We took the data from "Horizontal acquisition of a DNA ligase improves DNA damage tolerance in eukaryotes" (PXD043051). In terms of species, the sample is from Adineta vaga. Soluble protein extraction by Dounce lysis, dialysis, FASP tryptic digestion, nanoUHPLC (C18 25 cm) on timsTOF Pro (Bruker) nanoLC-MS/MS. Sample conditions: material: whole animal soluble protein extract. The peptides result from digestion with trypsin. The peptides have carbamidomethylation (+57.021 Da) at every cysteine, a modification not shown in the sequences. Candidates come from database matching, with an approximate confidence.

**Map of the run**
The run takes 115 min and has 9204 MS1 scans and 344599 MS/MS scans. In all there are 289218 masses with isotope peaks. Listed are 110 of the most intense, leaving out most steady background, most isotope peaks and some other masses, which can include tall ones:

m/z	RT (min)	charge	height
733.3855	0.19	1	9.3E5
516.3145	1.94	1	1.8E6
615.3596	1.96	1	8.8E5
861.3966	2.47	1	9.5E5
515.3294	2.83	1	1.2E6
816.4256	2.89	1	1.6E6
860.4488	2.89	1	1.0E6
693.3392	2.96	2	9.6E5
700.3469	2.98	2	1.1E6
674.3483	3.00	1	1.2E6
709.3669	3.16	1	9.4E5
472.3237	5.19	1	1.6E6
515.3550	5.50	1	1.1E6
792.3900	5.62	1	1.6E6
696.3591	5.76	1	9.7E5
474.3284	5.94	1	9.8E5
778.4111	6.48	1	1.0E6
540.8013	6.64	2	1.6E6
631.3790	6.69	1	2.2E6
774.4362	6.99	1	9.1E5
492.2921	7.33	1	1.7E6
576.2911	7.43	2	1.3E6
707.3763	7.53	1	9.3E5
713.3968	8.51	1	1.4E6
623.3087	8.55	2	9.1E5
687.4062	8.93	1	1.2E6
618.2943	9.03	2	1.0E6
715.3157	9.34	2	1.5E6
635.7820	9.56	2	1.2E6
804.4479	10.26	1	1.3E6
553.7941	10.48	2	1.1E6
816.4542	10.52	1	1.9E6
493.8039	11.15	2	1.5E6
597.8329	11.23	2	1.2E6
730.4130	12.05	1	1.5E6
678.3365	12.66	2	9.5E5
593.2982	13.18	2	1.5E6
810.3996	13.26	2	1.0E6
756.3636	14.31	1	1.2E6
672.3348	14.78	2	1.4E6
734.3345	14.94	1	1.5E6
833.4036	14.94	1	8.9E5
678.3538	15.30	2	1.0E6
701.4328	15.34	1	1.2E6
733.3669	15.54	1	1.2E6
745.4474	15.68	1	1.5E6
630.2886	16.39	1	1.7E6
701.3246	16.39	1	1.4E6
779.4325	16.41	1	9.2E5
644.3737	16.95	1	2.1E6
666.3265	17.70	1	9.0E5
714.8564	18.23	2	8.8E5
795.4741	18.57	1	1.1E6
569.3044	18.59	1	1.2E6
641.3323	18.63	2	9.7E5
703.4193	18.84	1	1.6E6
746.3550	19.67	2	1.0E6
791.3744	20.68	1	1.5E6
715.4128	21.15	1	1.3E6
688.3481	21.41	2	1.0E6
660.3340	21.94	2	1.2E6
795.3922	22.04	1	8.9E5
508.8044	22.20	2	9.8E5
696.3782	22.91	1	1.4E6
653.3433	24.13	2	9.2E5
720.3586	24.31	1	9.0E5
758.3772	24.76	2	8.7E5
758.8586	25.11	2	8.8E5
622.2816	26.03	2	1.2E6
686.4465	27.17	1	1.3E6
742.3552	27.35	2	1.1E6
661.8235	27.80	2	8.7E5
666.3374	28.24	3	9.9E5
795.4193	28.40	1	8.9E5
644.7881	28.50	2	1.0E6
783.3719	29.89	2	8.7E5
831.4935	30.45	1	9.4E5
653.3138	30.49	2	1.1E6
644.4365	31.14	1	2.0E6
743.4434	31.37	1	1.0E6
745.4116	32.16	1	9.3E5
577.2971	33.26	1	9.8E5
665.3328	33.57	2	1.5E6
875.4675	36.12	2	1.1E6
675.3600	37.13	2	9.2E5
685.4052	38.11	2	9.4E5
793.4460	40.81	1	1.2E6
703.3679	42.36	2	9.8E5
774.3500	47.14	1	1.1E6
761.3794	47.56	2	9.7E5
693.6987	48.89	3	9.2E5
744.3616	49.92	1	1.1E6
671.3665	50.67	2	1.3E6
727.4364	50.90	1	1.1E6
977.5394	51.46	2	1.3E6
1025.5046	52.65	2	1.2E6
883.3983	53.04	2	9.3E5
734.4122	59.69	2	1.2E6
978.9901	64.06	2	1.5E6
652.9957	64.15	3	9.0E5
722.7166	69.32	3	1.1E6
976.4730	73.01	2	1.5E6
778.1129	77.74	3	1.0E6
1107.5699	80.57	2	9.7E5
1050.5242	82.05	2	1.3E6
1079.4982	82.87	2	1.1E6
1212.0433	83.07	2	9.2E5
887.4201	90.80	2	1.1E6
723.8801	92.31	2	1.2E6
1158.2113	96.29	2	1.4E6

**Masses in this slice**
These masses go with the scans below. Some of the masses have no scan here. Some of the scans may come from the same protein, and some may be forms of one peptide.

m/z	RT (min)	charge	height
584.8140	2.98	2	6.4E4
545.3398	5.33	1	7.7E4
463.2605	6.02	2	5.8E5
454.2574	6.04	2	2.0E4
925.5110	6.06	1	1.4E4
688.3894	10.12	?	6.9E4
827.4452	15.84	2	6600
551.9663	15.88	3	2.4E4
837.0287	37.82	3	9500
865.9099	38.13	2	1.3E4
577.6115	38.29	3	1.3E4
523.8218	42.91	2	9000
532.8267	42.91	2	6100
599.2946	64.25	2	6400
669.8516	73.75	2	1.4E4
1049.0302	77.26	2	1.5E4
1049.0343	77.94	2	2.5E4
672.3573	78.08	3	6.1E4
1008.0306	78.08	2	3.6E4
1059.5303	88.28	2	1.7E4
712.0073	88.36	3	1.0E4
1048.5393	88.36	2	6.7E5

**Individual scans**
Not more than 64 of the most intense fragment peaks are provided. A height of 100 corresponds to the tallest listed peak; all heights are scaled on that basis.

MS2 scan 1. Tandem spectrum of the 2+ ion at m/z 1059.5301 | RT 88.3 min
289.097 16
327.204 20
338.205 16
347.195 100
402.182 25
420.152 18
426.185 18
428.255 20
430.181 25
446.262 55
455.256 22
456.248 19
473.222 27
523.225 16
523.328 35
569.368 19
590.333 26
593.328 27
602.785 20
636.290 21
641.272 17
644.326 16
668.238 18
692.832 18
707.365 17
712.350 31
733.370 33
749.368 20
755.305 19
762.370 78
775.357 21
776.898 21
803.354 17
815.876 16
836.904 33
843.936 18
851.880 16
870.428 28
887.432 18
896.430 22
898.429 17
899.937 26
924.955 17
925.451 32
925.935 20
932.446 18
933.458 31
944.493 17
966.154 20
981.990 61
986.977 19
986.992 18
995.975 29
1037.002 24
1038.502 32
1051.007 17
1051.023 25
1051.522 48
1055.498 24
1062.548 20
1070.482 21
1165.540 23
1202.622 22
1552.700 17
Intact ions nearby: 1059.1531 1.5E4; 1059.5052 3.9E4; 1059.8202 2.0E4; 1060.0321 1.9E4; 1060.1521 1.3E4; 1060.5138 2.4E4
Putative IDs: {"GVIGQIGDTISNAYNFVAEK with a sodium ion in place of a proton (+21.982 Da) (unlocalised)": 0.90}
Assignments: 327.204 b4, 347.195 y3, 428.255 y4-H2O, 446.262 y4, 455.256 b5, 593.328 y5, 707.365 y6, 762.370 b8, 870.428 y7, 887.432 y16-H2O^2+, 896.430 y16^2+, 924.955 y17^2+, 925.451 y17^2+ 13C, 1038.502 y9-NH3, 1051.007 parent-NH3^2+, 1055.498 y9

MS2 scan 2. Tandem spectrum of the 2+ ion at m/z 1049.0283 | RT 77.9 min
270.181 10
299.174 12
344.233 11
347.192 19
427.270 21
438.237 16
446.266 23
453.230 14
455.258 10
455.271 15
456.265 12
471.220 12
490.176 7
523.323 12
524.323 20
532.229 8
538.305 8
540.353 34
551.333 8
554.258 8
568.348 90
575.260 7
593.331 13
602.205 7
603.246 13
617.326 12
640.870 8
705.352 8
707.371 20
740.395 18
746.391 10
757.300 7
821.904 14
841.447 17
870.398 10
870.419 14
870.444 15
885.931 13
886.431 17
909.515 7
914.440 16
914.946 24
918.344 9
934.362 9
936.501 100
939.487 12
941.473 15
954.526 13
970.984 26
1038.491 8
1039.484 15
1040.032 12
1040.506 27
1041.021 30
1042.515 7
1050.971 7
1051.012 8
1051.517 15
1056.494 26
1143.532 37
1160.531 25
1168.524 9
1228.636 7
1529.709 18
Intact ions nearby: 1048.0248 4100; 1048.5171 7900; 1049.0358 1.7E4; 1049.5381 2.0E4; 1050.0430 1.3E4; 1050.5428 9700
Against scan 1, the neutral mass is about 21.00 Da lighter. The peaks in common include scan 1's b5, y3, y4, y5, y6 and y7. Moved by the same mass, divided by the ion's charge: that scan's y16^2+ to 885.931, y17^2+ to 914.440.
Putative IDs: {"GVIGQIGDTISN[+0.9840]AYNFVAEK": 0.98}
Assignments: 270.181 b3, 299.174 int. IGQ, 347.192 y3, 427.270 a5, 438.237 b5-NH3, 446.266 y4, 455.258 b5, 540.353 a6, 568.348 b6, 593.331 y5, 707.371 y6, 740.395 b8, 821.904 y15^2+, 841.447 b9, 870.444 y7, 885.931 y16^2+, 886.431 y16^2+ 13C, 914.440 y17^2+, 914.946 y17^2+ 13C, 941.473 y8, 954.526 b10, 970.984 y18^2+, 1038.491 y9-H2O, 1039.484 y9-NH3, 1040.032 parent-H2O^2+, 1040.506 parent-NH3^2+, 1056.494 y9, 1143.532 y10, 1529.709 y14

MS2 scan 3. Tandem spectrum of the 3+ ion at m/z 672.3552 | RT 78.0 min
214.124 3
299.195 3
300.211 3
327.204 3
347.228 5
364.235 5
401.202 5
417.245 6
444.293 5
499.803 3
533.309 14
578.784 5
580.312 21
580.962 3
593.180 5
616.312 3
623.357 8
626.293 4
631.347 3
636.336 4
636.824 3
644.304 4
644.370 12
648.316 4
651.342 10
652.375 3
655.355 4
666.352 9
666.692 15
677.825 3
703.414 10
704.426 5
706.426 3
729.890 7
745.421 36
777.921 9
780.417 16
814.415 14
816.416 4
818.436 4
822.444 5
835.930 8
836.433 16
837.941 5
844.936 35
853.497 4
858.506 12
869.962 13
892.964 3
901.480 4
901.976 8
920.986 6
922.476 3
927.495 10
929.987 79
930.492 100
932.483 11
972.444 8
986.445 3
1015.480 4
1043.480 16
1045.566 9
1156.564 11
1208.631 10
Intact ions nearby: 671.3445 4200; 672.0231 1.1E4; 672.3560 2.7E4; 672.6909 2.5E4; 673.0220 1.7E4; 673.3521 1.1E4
Putative IDs: {"GVGIETLHYLNDGLWTVK": 0.99}
Assignments: 327.204 b4, 347.228 y3, 401.202 int. GIET, 533.309 y4, 648.316 b12-NH3^2+, 666.352 parent-H2O^3+, 666.692 parent-H2O^3+ 13C, 703.414 y6, 729.890 y12^2+, 780.417 y13^2+, 818.436 y7, 835.930 y14-H2O^2+, 844.936 y14^2+, 892.964 y15-NH3^2+, 901.480 y15^2+, 901.976 y15^2+ 13C, 920.986 y16-H2O^2+, 929.987 y16^2+, 930.492 y16^2+ 13C, 932.483 y8, 1045.566 y9, 1208.631 y10
Probable second peptide in the scan: IHLQYSDDALLTNILER (3+), giving 364.235 b3, 417.245 y3, 644.370 y5, 655.355 b5, 745.421 y6, 858.506 y7, 972.444 b8, 1043.480 b9, 1156.564 b10

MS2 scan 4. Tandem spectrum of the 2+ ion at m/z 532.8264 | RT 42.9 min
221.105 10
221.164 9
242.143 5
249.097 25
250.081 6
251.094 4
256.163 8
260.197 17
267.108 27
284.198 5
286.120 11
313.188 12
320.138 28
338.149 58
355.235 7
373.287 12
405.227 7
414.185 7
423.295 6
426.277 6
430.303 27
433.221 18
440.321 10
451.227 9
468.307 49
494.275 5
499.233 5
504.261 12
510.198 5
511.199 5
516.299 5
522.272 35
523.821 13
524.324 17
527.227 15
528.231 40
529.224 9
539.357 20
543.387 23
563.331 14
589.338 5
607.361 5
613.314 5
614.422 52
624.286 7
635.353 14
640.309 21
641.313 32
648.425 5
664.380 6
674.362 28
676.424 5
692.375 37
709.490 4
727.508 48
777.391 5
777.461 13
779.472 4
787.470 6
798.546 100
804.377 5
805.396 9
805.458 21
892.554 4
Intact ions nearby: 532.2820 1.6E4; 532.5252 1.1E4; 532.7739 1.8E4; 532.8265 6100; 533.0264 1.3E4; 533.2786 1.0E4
Putative IDs: {"EHALAIGLLK": 0.99}
Assignments: 249.097 b2-H2O, 260.197 y2, 267.108 b2, 284.198 int. IGL, 320.138 b3-H2O, 338.149 b3, 355.235 int. LAIG, 373.287 y3, 430.303 y4, 433.221 b4-H2O, 451.227 b4, 468.307 y9^2+, 494.275 a5, 504.261 b5-H2O, 522.272 b5, 523.821 parent-H2O^2+, 543.387 y5, 607.361 a6, 614.422 y6, 635.353 b6, 664.380 a7, 674.362 b7-H2O, 692.375 b7, 727.508 y7, 777.461 a8, 798.546 y8, 805.458 b8

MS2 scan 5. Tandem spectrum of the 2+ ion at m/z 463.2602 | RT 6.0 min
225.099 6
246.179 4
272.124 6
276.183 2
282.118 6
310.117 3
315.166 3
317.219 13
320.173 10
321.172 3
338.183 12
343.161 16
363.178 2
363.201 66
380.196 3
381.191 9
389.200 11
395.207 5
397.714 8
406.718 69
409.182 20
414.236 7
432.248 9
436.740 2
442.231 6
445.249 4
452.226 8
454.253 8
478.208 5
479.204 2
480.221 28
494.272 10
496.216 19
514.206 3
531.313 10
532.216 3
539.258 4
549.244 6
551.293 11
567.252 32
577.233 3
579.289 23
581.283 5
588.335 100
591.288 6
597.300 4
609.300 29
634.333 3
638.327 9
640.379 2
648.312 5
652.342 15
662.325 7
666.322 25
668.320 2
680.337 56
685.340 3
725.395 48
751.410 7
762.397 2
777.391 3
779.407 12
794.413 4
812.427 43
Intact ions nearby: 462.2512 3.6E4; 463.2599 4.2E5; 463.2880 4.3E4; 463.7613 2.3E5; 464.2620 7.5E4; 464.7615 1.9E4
Putative IDs: {"ISHGVDAVK": 0.99}
Assignments: 225.099 int. SH, 246.179 y2, 272.124 int. GVD, 282.118 int. SHG, 317.219 y3, 320.173 b3-H2O, 338.183 b3, 343.161 int. GVDA, 363.201 y7^2+, 381.191 int. SHGV, 395.207 b4, 397.714 y8-H2O^2+, 406.718 y8^2+, 409.182 int. HGVD, 414.236 y4-H2O, 432.248 y4, 454.253 parent-H2O^2+, 494.272 b5, 531.313 y5, 588.335 y6, 591.288 b6-H2O, 609.300 b6, 652.342 a7, 662.325 b7-H2O, 680.337 b7, 725.395 y7, 751.410 a8, 779.407 b8, 794.413 y8-H2O, 812.427 y8

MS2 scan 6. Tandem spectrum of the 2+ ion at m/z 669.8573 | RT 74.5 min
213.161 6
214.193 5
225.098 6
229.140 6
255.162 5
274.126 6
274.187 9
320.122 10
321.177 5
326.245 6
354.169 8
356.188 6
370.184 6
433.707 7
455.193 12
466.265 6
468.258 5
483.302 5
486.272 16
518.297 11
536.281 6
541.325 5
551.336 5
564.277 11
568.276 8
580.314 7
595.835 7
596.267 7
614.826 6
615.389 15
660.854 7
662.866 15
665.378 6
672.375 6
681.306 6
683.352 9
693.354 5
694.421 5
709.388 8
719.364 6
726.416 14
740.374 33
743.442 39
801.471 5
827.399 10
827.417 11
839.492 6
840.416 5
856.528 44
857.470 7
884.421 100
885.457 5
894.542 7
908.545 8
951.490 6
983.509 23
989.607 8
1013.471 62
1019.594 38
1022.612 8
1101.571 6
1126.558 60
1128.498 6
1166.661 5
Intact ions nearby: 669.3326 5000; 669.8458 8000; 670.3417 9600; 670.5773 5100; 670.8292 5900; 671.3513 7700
Putative IDs: {"LVLEGSGFFDVR": 0.99}
Assignments: 213.161 b2, 274.187 y2, 326.245 b3, 433.707 y8-H2O^2+, 536.281 y4, 660.854 parent-H2O^2+, 683.352 y5, 740.374 y6, 827.399 y7, 884.421 y8, 1013.471 y9, 1126.558 y10

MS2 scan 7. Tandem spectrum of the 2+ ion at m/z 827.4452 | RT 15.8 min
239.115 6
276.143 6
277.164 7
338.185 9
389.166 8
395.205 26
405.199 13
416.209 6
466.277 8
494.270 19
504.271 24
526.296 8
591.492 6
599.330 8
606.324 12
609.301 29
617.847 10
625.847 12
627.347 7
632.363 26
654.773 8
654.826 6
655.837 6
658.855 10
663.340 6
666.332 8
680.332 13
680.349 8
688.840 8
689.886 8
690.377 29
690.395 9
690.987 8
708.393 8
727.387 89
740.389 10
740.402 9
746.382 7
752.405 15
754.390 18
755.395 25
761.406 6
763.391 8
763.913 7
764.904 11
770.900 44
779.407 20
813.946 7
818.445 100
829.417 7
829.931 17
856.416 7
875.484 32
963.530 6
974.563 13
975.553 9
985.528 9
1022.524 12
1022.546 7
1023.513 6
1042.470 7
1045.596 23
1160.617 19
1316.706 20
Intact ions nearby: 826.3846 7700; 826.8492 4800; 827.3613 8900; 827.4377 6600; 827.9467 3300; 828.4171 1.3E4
Compared with scan 5, the neutral mass is about 728.37 Da heavier. Shared peaks include that scan's b3, b4, b5, b6, b7 and b8. Shifted by that mass, divided by the ion's charge: that scan's y2 to 974.563 (y8 here), y3 to 1045.596 (y9 here), y4 to 1160.617 (y10 here), y6 to 1316.706 (y12 here), y7^2+ to 727.387 (y13^2+ here).
Putative IDs: {"ISHGVDAVKDKVEEK": 0.99}
Assignments: 338.185 b3, 395.205 b4, 405.199 y3, 466.277 a5, 494.270 b5, 504.271 y4, 609.301 b6, 632.363 y5, 658.855 y12^2+, 680.332 b7, 727.387 y13^2+, 754.390 b14^2+, 761.406 b8-H2O, 770.900 y14^2+, 779.407 b8, 818.445 parent-H2O^2+, 875.484 y7, 974.563 y8, 1022.524 b10, 1045.596 y9, 1160.617 y10, 1316.706 y12

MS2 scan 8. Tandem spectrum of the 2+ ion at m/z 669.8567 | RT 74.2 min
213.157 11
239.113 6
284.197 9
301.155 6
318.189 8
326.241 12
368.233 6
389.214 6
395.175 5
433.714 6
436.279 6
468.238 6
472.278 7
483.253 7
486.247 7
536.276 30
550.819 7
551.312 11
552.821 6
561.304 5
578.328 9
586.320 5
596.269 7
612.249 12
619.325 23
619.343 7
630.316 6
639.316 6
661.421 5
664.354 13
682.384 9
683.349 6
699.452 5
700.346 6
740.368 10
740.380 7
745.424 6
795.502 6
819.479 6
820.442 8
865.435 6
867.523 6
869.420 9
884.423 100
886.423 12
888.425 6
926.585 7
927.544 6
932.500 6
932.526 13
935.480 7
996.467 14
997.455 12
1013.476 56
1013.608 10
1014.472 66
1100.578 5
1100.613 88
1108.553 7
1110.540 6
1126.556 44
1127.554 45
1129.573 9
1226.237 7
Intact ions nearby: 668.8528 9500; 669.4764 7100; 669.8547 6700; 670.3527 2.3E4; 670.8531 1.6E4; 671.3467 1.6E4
The same precursor as scan 6 and at about the same time. Recurring here: scan 6's b2, b3, y4, y5, y6, y8, y9 and y10.
Putative IDs: {"LVLEGSGFFDVR": 0.99}
Assignments: 213.157 b2, 326.241 b3, 389.214 y3, 433.714 y8-H2O^2+, 536.276 y4, 683.349 y5, 740.368 y6, 884.423 y8, 932.500 b9-H2O, 1013.476 y9, 1014.472 y9 13C, 1108.553 y10-H2O, 1126.556 y10, 1127.554 y10 13C

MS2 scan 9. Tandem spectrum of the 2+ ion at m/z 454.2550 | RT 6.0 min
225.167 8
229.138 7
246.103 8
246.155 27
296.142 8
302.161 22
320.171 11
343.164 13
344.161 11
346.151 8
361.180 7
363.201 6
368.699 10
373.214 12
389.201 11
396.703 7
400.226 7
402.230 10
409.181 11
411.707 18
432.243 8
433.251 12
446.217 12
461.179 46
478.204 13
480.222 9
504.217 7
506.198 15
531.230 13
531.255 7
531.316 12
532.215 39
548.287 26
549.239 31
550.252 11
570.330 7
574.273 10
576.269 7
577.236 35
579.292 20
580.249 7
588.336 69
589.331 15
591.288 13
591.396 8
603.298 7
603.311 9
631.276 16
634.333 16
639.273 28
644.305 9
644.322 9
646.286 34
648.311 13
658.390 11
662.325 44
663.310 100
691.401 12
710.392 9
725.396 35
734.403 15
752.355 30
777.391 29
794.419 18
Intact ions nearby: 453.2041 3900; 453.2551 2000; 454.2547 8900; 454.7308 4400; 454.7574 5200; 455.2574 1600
Relative to scan 5, the neutral mass is about 18.01 Da lighter. Recurring here: scan 5's y4, y5, y6, y7 and y7^2+. Moved by the same mass: scan 5's b3 to 320.171, b6 to 591.288, b7 to 662.325, y8 to 794.419.
Putative IDs: {"IS[-18.0106]HGVDAVK": 0.90}
Assignments: 302.161 b3-H2O, 320.171 b3, 343.164 int. GVDA, 363.201 y7^2+, 389.201 y8-NH3^2+, 409.181 int. HGVD, 432.243 y4, 531.316 y5, 570.330 y6-H2O, 588.336 y6, 591.288 b6, 634.333 a7, 644.322 b7-H2O, 662.325 b7, 725.396 y7, 777.391 y8-NH3, 794.419 y8

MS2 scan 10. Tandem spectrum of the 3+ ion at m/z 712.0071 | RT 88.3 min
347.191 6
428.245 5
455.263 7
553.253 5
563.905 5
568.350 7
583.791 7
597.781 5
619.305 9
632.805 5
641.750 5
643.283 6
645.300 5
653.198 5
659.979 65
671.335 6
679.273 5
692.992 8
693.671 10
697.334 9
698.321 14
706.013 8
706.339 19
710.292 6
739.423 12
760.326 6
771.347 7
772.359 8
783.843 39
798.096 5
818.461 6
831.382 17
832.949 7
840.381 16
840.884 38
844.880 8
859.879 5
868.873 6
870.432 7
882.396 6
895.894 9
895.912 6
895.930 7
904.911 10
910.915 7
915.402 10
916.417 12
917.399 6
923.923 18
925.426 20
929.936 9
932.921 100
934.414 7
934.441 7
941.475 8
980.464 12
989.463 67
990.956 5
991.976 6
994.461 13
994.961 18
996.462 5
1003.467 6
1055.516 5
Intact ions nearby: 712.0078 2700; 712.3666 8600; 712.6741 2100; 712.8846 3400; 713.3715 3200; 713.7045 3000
Putative IDs: {"GVIGQIGDTISNAYNFVAEK, carrying a calcium ion in place of two protons (+37.947 Da) at an undetermined site": 0.40}
Assignments: 347.191 y3, 428.245 y4-H2O, 455.263 b5, 568.350 b6, 619.305 y11-H2O^2+, 659.979 y18^3+, 706.013 parent-H2O^3+, 706.339 parent-NH3^3+, 760.326 b8-H2O, 783.843 y14^2+, 831.382 y15-H2O^2+, 840.381 y15^2+, 870.432 y7, 895.894 y16-NH3^2+, 923.923 y17-H2O^2+, 932.921 y17^2+, 941.475 y8, 980.464 y18-H2O^2+, 989.463 y18^2+, 1055.516 y9

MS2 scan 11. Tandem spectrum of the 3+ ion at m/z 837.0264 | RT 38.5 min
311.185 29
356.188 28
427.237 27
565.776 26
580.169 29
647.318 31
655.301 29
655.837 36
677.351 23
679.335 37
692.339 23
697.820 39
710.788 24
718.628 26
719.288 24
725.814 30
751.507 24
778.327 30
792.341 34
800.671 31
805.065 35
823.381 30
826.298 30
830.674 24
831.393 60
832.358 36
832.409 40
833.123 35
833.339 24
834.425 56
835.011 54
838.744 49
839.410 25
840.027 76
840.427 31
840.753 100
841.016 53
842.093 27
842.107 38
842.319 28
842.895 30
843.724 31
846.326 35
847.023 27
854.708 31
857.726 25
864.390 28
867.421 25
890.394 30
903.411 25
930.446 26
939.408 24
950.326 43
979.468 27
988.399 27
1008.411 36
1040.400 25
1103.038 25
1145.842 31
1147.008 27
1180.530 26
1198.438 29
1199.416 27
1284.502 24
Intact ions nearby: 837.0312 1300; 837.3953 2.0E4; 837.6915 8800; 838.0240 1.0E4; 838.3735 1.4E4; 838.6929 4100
Putative IDs: no confident match

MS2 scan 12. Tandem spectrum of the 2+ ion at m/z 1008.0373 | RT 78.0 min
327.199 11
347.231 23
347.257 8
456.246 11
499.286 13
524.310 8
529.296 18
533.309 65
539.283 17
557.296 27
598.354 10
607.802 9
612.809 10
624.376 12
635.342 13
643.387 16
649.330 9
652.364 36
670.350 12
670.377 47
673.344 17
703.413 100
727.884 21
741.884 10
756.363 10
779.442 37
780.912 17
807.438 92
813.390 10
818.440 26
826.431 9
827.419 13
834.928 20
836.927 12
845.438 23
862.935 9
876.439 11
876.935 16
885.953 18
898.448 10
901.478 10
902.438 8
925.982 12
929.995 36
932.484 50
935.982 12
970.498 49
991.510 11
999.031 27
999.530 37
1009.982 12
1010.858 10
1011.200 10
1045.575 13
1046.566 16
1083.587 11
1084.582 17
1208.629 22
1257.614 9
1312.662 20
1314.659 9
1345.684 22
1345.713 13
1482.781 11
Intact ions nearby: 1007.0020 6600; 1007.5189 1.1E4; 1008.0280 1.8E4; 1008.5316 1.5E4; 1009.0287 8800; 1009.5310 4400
Same neutral mass as scan 3, in a different charge state and at about the same time. Recurring here: scan 3's y4, y6, y7, y8, y9, y10, y15^2+ and y16^2+.
Putative IDs: {"GVGIETLHYLNDGLWTVK": 0.99}
Assignments: 327.199 b4, 347.231 y3, 456.246 b5, 529.296 a6, 533.309 y4, 539.283 b6-H2O, 557.296 b6, 652.364 b7-H2O, 670.377 b7, 673.344 y11^2+, 703.413 y6, 741.884 b14^2+, 779.442 a8, 807.438 b8, 818.440 y7, 834.928 b15^2+, 876.439 b16-H2O^2+, 876.935 b16-NH3^2+, 901.478 y15^2+, 925.982 b17-H2O^2+, 929.995 y16^2+, 932.484 y8, 970.498 b9, 999.031 parent-H2O^2+, 999.530 parent-NH3^2+, 1045.575 y9, 1083.587 b10, 1208.629 y10, 1312.662 b12, 1345.684 y11, 1482.781 b14

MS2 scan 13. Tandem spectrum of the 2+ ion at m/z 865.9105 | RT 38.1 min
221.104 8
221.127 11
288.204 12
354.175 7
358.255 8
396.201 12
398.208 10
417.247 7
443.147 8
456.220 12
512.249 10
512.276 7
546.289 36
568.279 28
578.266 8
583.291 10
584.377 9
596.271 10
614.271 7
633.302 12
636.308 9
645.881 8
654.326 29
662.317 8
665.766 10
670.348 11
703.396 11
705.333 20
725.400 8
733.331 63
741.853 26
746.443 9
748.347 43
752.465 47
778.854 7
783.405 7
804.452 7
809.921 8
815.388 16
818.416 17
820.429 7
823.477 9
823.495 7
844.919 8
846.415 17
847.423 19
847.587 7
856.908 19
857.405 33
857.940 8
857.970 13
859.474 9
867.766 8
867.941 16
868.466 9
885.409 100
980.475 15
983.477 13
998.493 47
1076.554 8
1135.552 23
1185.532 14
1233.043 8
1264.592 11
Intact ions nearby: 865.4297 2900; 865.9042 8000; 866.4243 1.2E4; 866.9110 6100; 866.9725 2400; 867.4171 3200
Putative IDs: {"TFFAEHLHSDEEIR": 0.99}
Assignments: 221.127 a2, 288.204 y2, 417.247 y3, 546.289 y4, 568.279 y9^2+, 578.266 b5-H2O, 596.271 b5, 705.333 a6, 733.331 b6, 741.853 y12^2+, 748.347 y6, 778.854 b13^2+, 815.388 y13^2+, 818.416 a7, 846.415 b7, 856.908 parent-H2O^2+, 857.405 parent-NH3^2+, 885.409 y7, 980.475 y8-H2O, 983.477 b8, 998.493 y8, 1135.552 y9, 1185.532 b10, 1264.592 y10

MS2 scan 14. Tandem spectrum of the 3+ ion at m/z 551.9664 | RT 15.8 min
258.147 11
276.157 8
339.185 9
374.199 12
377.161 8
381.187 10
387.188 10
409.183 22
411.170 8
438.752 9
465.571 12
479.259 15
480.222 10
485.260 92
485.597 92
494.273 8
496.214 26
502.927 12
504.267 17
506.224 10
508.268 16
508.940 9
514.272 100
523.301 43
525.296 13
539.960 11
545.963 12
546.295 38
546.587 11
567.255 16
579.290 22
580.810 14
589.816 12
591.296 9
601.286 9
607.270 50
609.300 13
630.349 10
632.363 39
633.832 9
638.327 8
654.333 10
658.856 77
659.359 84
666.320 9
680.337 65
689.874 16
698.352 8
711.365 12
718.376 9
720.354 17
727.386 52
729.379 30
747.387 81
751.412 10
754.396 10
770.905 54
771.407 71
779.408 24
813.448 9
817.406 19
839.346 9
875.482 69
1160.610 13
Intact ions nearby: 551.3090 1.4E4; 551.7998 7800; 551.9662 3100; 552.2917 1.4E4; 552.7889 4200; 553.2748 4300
The same neutral mass as scan 7, in a different charge state and at about the same time. Recurring here: that scan's b14^2+, y4, y5, y7, y10, y12^2+, y13^2+ and y14^2+.
Putative IDs: {"ISHGVDAVKDKVEEK": 0.99}
Assignments: 258.147 y2-H2O, 276.157 y2, 374.199 y6^2+, 381.187 int. SHGV, 387.188 y3-H2O, 409.183 int. HGVD, 485.260 y13^3+, 485.597 y13^3+ 13C, 494.273 b5, 504.267 y4, 514.272 y14^3+, 523.301 y9^2+, 545.963 parent-H2O^3+, 546.295 parent-NH3^3+, 580.810 y10^2+, 591.296 b6-H2O, 609.300 b6, 630.349 y11^2+, 632.363 y5, 658.856 y12^2+, 659.359 y12^2+ 13C, 680.337 b7, 689.874 b13^2+, 718.376 y13-H2O^2+, 727.386 y13^2+, 729.379 y6-H2O, 747.387 y6, 751.412 a8, 754.396 b14^2+, 770.905 y14^2+, 771.407 y14^2+ 13C, 779.408 b8, 875.482 y7, 1160.610 y10

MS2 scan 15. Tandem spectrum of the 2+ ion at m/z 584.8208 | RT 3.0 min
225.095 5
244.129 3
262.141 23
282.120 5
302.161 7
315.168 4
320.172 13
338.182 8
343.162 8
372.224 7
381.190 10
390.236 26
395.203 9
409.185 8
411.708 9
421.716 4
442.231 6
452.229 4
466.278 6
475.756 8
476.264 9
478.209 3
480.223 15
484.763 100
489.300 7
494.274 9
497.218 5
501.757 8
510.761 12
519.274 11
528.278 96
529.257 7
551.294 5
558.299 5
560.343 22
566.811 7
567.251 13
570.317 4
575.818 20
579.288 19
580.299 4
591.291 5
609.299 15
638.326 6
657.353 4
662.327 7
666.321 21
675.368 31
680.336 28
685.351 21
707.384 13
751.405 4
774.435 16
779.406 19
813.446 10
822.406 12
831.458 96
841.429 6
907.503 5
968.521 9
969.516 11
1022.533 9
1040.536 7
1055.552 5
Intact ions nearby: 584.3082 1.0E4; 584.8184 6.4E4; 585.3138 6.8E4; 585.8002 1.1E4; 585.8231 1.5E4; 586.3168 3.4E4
Against scan 5, this peptide measures about 243.12 Da heavier. Shared peaks include that scan's b3, b4, b5, b6, b7 and b8. Shifted by that mass: scan 5's y2 to 489.300 (y4 here), y3 to 560.343 (y5 here), y4 to 675.368 (y6 here), y5 to 774.435 (y7 here), y6 to 831.458 (y8 here).
Putative IDs: {"ISHGVDAVKDK": 0.99}
Assignments: 244.129 y2-H2O, 262.141 y2, 282.120 int. SHG, 320.172 b3-H2O, 338.182 b3, 343.162 int. GVDA, 372.224 y3-H2O, 381.190 int. SHGV, 390.236 y3, 395.203 b4, 409.185 int. HGVD, 466.278 a5, 475.756 y9-H2O^2+, 476.264 b5-H2O, 484.763 y9^2+, 489.300 y4, 494.274 b5, 519.274 y10-H2O^2+, 528.278 y10^2+, 560.343 y5, 575.818 parent-H2O^2+, 591.291 b6-H2O, 609.299 b6, 657.353 y6-H2O, 662.327 b7-H2O, 675.368 y6, 680.336 b7, 774.435 y7, 779.406 b8, 813.446 y8-H2O, 831.458 y8, 907.503 b9, 968.521 y9, 1022.533 b10, 1055.552 y10

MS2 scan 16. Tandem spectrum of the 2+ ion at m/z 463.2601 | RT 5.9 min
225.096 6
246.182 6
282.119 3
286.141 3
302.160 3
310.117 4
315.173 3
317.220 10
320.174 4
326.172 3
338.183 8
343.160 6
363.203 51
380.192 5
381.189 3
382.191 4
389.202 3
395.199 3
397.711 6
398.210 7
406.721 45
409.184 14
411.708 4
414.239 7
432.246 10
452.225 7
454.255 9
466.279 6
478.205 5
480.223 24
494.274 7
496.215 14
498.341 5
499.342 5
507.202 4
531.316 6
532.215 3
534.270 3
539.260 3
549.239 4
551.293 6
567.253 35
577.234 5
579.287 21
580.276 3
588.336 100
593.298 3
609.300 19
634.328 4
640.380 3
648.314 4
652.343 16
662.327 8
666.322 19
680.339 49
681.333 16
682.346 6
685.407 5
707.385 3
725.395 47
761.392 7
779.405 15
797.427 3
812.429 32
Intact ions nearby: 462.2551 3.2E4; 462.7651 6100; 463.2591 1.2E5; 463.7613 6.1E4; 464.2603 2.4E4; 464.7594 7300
The same precursor as scan 5 and at about the same time. Recurring here: scan 5's y3, y4, y5, y6, y7, y7^2+, y8 and y8^2+.
Putative IDs: {"ISHGVDAVK": 0.99}
Assignments: 246.182 y2, 282.119 int. SHG, 286.141 int. VDA, 317.220 y3, 320.174 b3-H2O, 338.183 b3, 343.160 int. GVDA, 363.203 y7^2+, 381.189 int. SHGV, 397.711 y8-H2O^2+, 398.210 y8-NH3^2+, 406.721 y8^2+, 409.184 int. HGVD, 414.239 y4-H2O, 432.246 y4, 454.255 parent-H2O^2+, 466.279 a5, 494.274 b5, 531.316 y5, 588.336 y6, 609.300 b6, 652.343 a7, 662.327 b7-H2O, 680.339 b7, 707.385 y7-H2O, 725.395 y7, 761.392 b8-H2O, 779.405 b8, 812.429 y8

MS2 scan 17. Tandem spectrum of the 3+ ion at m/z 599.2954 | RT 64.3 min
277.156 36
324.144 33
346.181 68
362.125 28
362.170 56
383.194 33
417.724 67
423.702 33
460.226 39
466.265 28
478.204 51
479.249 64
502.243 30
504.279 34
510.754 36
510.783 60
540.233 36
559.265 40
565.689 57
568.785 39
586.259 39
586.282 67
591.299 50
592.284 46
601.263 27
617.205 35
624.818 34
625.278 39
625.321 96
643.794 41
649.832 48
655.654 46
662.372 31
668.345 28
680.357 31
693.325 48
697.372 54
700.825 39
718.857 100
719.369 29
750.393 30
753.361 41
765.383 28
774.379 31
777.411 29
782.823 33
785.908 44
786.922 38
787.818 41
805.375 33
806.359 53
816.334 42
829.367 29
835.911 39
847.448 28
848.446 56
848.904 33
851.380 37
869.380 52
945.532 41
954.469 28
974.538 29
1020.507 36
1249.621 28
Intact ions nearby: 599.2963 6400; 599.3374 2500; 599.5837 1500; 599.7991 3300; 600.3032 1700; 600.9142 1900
Putative IDs: not identified

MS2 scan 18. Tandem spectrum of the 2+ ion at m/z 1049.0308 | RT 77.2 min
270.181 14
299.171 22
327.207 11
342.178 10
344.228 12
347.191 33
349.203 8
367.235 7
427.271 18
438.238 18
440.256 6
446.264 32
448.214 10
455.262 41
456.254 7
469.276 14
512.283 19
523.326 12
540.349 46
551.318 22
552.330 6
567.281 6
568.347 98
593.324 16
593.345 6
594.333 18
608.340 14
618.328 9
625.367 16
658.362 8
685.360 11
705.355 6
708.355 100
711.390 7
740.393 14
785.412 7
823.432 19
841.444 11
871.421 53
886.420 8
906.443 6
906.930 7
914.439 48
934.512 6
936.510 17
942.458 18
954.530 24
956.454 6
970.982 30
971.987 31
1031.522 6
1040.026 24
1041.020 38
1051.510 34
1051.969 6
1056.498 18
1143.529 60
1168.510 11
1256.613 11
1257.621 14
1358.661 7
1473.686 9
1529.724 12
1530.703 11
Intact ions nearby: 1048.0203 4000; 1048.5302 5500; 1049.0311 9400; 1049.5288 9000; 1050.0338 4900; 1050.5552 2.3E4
The same precursor as scan 2. A modification may sit on another residue here, which would move the fragments between the two sites. Recurring here: scan 2's y3, y4, y5, y9, y10, y14, y17^2+ and y18^2+.
Putative IDs: {"GVIGQIGDTISNAYN[+0.9840]FVAEK": 0.99}
Assignments: 270.181 b3, 299.171 int. IGQ, 327.207 b4, 347.191 y3, 438.238 b5-NH3, 446.264 y4, 455.262 b5, 540.349 a6, 551.318 b6-NH3, 568.347 b6, 593.324 y5, 608.340 b7-NH3, 625.367 b7, 708.355 y6, 740.393 b8, 823.432 b9-H2O, 841.444 b9, 871.421 y7, 914.439 y17^2+, 936.510 b10-H2O, 942.458 y8, 954.530 b10, 970.982 y18^2+, 1040.026 parent-H2O^2+, 1056.498 y9, 1143.529 y10, 1256.613 y11, 1257.621 y11 13C, 1529.724 y14

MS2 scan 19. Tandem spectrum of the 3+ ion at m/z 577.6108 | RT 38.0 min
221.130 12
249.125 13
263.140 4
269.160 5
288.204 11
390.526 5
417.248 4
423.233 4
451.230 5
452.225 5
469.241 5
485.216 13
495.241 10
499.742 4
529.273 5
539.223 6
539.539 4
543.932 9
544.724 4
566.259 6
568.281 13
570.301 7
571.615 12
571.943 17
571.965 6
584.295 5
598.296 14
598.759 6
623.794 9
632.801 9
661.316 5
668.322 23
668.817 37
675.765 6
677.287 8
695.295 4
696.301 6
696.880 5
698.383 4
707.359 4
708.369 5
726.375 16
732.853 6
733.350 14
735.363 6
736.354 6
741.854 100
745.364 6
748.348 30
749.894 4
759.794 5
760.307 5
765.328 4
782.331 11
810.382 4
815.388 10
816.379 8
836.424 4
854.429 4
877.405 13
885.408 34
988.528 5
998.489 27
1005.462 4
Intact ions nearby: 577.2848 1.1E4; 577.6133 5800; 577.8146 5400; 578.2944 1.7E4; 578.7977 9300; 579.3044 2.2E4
The same neutral mass as scan 13, in a different charge state and at about the same time. The peaks in common include that scan's y2, y3, y6, y7, y8, y9^2+, y12^2+ and y13^2+.
Putative IDs: {"TFFAEHLHSDEEIR": 0.99}
Assignments: 221.130 a2, 249.125 b2, 288.204 y2, 417.248 y3, 451.230 int. AEHL, 485.216 int. FAEH, 543.932 y13^3+, 568.281 y9^2+, 623.794 y10-H2O^2+, 632.801 y10^2+, 661.316 y5, 668.322 y11^2+, 732.853 y12-H2O^2+, 741.854 y12^2+, 748.348 y6, 815.388 y13^2+, 885.408 y7, 998.489 y8

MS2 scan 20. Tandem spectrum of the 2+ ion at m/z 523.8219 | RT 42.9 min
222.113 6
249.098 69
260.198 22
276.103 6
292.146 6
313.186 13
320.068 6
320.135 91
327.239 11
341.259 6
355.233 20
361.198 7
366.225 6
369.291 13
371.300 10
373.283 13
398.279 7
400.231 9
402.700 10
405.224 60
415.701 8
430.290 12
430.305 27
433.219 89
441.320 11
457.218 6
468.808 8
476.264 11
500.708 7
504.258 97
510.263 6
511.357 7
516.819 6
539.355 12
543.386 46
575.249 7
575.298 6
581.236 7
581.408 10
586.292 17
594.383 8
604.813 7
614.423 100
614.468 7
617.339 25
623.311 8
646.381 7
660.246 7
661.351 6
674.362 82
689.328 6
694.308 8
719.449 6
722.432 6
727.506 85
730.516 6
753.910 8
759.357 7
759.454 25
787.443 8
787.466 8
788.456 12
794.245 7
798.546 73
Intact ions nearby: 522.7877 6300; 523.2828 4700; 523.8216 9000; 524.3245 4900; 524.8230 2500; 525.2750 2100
Relative to scan 4, this peptide measures about 18.01 Da lighter. Recurring here: scan 4's y2, y3, y4, y5, y6, y7 and y8. Shifted by that mass: that scan's b2 to 249.098, b3 to 320.135, b4 to 433.219, b5 to 504.258, b6 to 617.339.
Putative IDs: {"[-18.0106]-EHALAIGLLK": 0.75}
Assignments: 249.098 b2, 260.198 y2, 320.135 b3, 355.233 int. LAIG, 373.283 y3, 405.224 a4, 430.305 y4, 433.219 b4, 476.264 a5, 504.258 b5, 543.386 y5, 614.423 y6, 617.339 b6, 674.362 b7, 727.506 y7, 759.454 a8, 787.443 b8, 798.546 y8

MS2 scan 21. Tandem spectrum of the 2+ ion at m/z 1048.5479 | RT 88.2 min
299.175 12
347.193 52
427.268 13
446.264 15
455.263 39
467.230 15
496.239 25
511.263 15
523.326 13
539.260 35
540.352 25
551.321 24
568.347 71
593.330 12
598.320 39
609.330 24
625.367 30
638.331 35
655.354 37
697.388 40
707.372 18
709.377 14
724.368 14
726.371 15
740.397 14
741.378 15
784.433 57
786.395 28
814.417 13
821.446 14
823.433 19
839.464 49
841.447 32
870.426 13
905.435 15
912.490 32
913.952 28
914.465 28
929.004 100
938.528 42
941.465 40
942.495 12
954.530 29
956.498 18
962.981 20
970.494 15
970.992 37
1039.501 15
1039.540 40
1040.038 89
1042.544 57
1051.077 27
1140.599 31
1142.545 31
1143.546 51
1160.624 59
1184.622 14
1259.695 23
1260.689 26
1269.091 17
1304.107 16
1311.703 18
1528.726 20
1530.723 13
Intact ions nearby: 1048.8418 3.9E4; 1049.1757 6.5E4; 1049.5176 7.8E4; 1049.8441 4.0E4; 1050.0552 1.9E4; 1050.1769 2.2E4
Against scan 2, the neutral mass is about 0.96 Da lighter. The peaks in common include scan 2's b9, b10, y3, y4, y5, y6, y7 and y8. Moved by the same mass, divided by the ion's charge: that scan's y10 to 1142.545, y14 to 1528.726, y17^2+ to 913.952, y18^2+ to 970.494.
Putative IDs: {"GVIGQIGDTISNAYNFVAEK": 0.90}
Assignments: 347.193 y3, 427.268 a5, 446.264 y4, 455.263 b5, 540.352 a6, 551.321 b6-NH3, 568.347 b6, 593.330 y5, 625.367 b7, 707.372 y6, 740.397 b8, 823.433 b9-H2O, 841.447 b9, 870.426 y7, 905.435 y17-NH3^2+, 913.952 y17^2+, 941.465 y8, 954.530 b10, 970.494 y18^2+, 1039.540 parent-H2O^2+, 1040.038 parent-NH3^2+, 1142.545 y10, 1528.726 y14

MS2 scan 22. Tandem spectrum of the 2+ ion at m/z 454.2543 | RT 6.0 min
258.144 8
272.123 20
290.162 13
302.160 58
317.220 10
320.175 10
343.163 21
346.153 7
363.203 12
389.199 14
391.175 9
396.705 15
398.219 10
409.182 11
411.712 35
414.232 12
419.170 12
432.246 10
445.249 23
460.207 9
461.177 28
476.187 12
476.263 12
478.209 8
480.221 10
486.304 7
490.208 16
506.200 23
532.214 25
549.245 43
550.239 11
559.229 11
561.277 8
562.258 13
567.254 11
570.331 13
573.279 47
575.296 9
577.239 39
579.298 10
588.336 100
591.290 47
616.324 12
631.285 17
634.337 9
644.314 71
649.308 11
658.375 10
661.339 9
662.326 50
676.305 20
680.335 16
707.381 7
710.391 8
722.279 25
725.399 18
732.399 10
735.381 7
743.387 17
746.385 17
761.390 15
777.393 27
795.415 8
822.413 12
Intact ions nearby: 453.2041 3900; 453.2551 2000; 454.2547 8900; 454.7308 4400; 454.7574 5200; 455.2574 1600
Same precursor as scan 9 and at about the same time. Shared peaks include scan 9's b3, b6, b7, y4, y6, y7 and y7^2+.
Putative IDs: {"IS[-18.0106]HGVDAVK": 0.90}
Assignments: 272.123 int. GVD, 302.160 b3-H2O, 317.220 y3, 320.175 b3, 343.163 int. GVDA, 363.203 y7^2+, 389.199 y8-NH3^2+, 409.182 int. HGVD, 414.232 y4-H2O, 432.246 y4, 445.249 parent-H2O^2+, 476.263 b5, 570.331 y6-H2O, 573.279 b6-H2O, 588.336 y6, 591.290 b6, 634.337 a7, 644.314 b7-H2O, 662.326 b7, 707.381 y7-H2O, 725.399 y7, 743.387 b8-H2O, 761.390 b8, 777.393 y8-NH3

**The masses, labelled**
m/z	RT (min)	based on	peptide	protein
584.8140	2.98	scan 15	ISHGVDAVKDK	Uncharacterized protein (A0A814W8G8)
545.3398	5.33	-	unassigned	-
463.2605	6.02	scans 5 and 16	ISHGVDAVK	Uncharacterized protein (A0A814W8G8)
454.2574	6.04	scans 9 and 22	IS[-18.0106]HGVDAVK	Uncharacterized protein (A0A814W8G8)
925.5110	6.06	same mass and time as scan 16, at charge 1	ISHGVDAVK	Uncharacterized protein (A0A814W8G8)
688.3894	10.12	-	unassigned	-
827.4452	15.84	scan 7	ISHGVDAVKDKVEEK	Uncharacterized protein (A0A814W8G8)
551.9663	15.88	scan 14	ISHGVDAVKDKVEEK	Uncharacterized protein (A0A814W8G8)
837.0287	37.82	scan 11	unassigned	-
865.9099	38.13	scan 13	TFFAEHLHSDEEIR	Acireductone dioxygenase (A0A814CMA5)
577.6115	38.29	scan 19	TFFAEHLHSDEEIR	Acireductone dioxygenase (A0A814CMA5)
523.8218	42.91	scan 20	[-18.0106]-EHALAIGLLK (uncertain)	PUA domain-containing protein (A0A816CCI5), if the peptide is right
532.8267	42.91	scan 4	EHALAIGLLK	PUA domain-containing protein (A0A816CCI5)
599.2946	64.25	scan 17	unassigned	-
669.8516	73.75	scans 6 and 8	LVLEGSGFFDVR	Acireductone dioxygenase (A0A814CMA5)
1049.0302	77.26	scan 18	GVIGQIGDTISNAYN[+0.9840]FVAEK	Uncharacterized protein (A0A814W8G8)
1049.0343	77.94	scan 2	GVIGQIGDTISN[+0.9840]AYNFVAEK	Uncharacterized protein (A0A814W8G8)
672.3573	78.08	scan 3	GVGIETLHYLNDGLWTVK	PUA domain-containing protein (A0A816CCI5)
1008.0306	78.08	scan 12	GVGIETLHYLNDGLWTVK	PUA domain-containing protein (A0A816CCI5)
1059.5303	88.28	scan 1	GVIGQIGDTISNAYNFVAEK with a sodium ion in place of a proton (+21.982 Da) (unlocalised)	Uncharacterized protein (A0A814W8G8)
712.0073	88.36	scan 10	GVIGQIGDTISNAYNFVAEK and a calcium ion in place of two protons (+37.947 Da), position not fixed by the fragments (only a guess)	Uncharacterized protein (A0A814W8G8), if the peptide is right
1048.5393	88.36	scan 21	GVIGQIGDTISNAYNFVAEK	Uncharacterized protein (A0A814W8G8)

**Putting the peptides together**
- Scans 1, 2, 5, 7, 9, 14, 15, 16, 18, 21 and 22: 4 peptides of Uncharacterized protein (EDS130_LOCUS9832, A0A814W8G8, Adineta ricciae). These scans cover residues 42-56 and 73-92 of its 147 residues. Scan 10 may belong here too.
- Scans 3, 4 and 12: 2 peptides of PUA domain-containing protein (XAT740_LOCUS50502, A0A816CCI5, Adineta ricciae). These scans cover residues 142-151 and 163-180 of its 184 residues. Scan 20 may belong here too.
- Scans 6, 8, 13 and 19: 2 peptides of Acireductone dioxygenase (EDS130_LOCUS11982, A0A814CMA5, Adineta ricciae). These scans cover residues 83-108 of its 193 residues.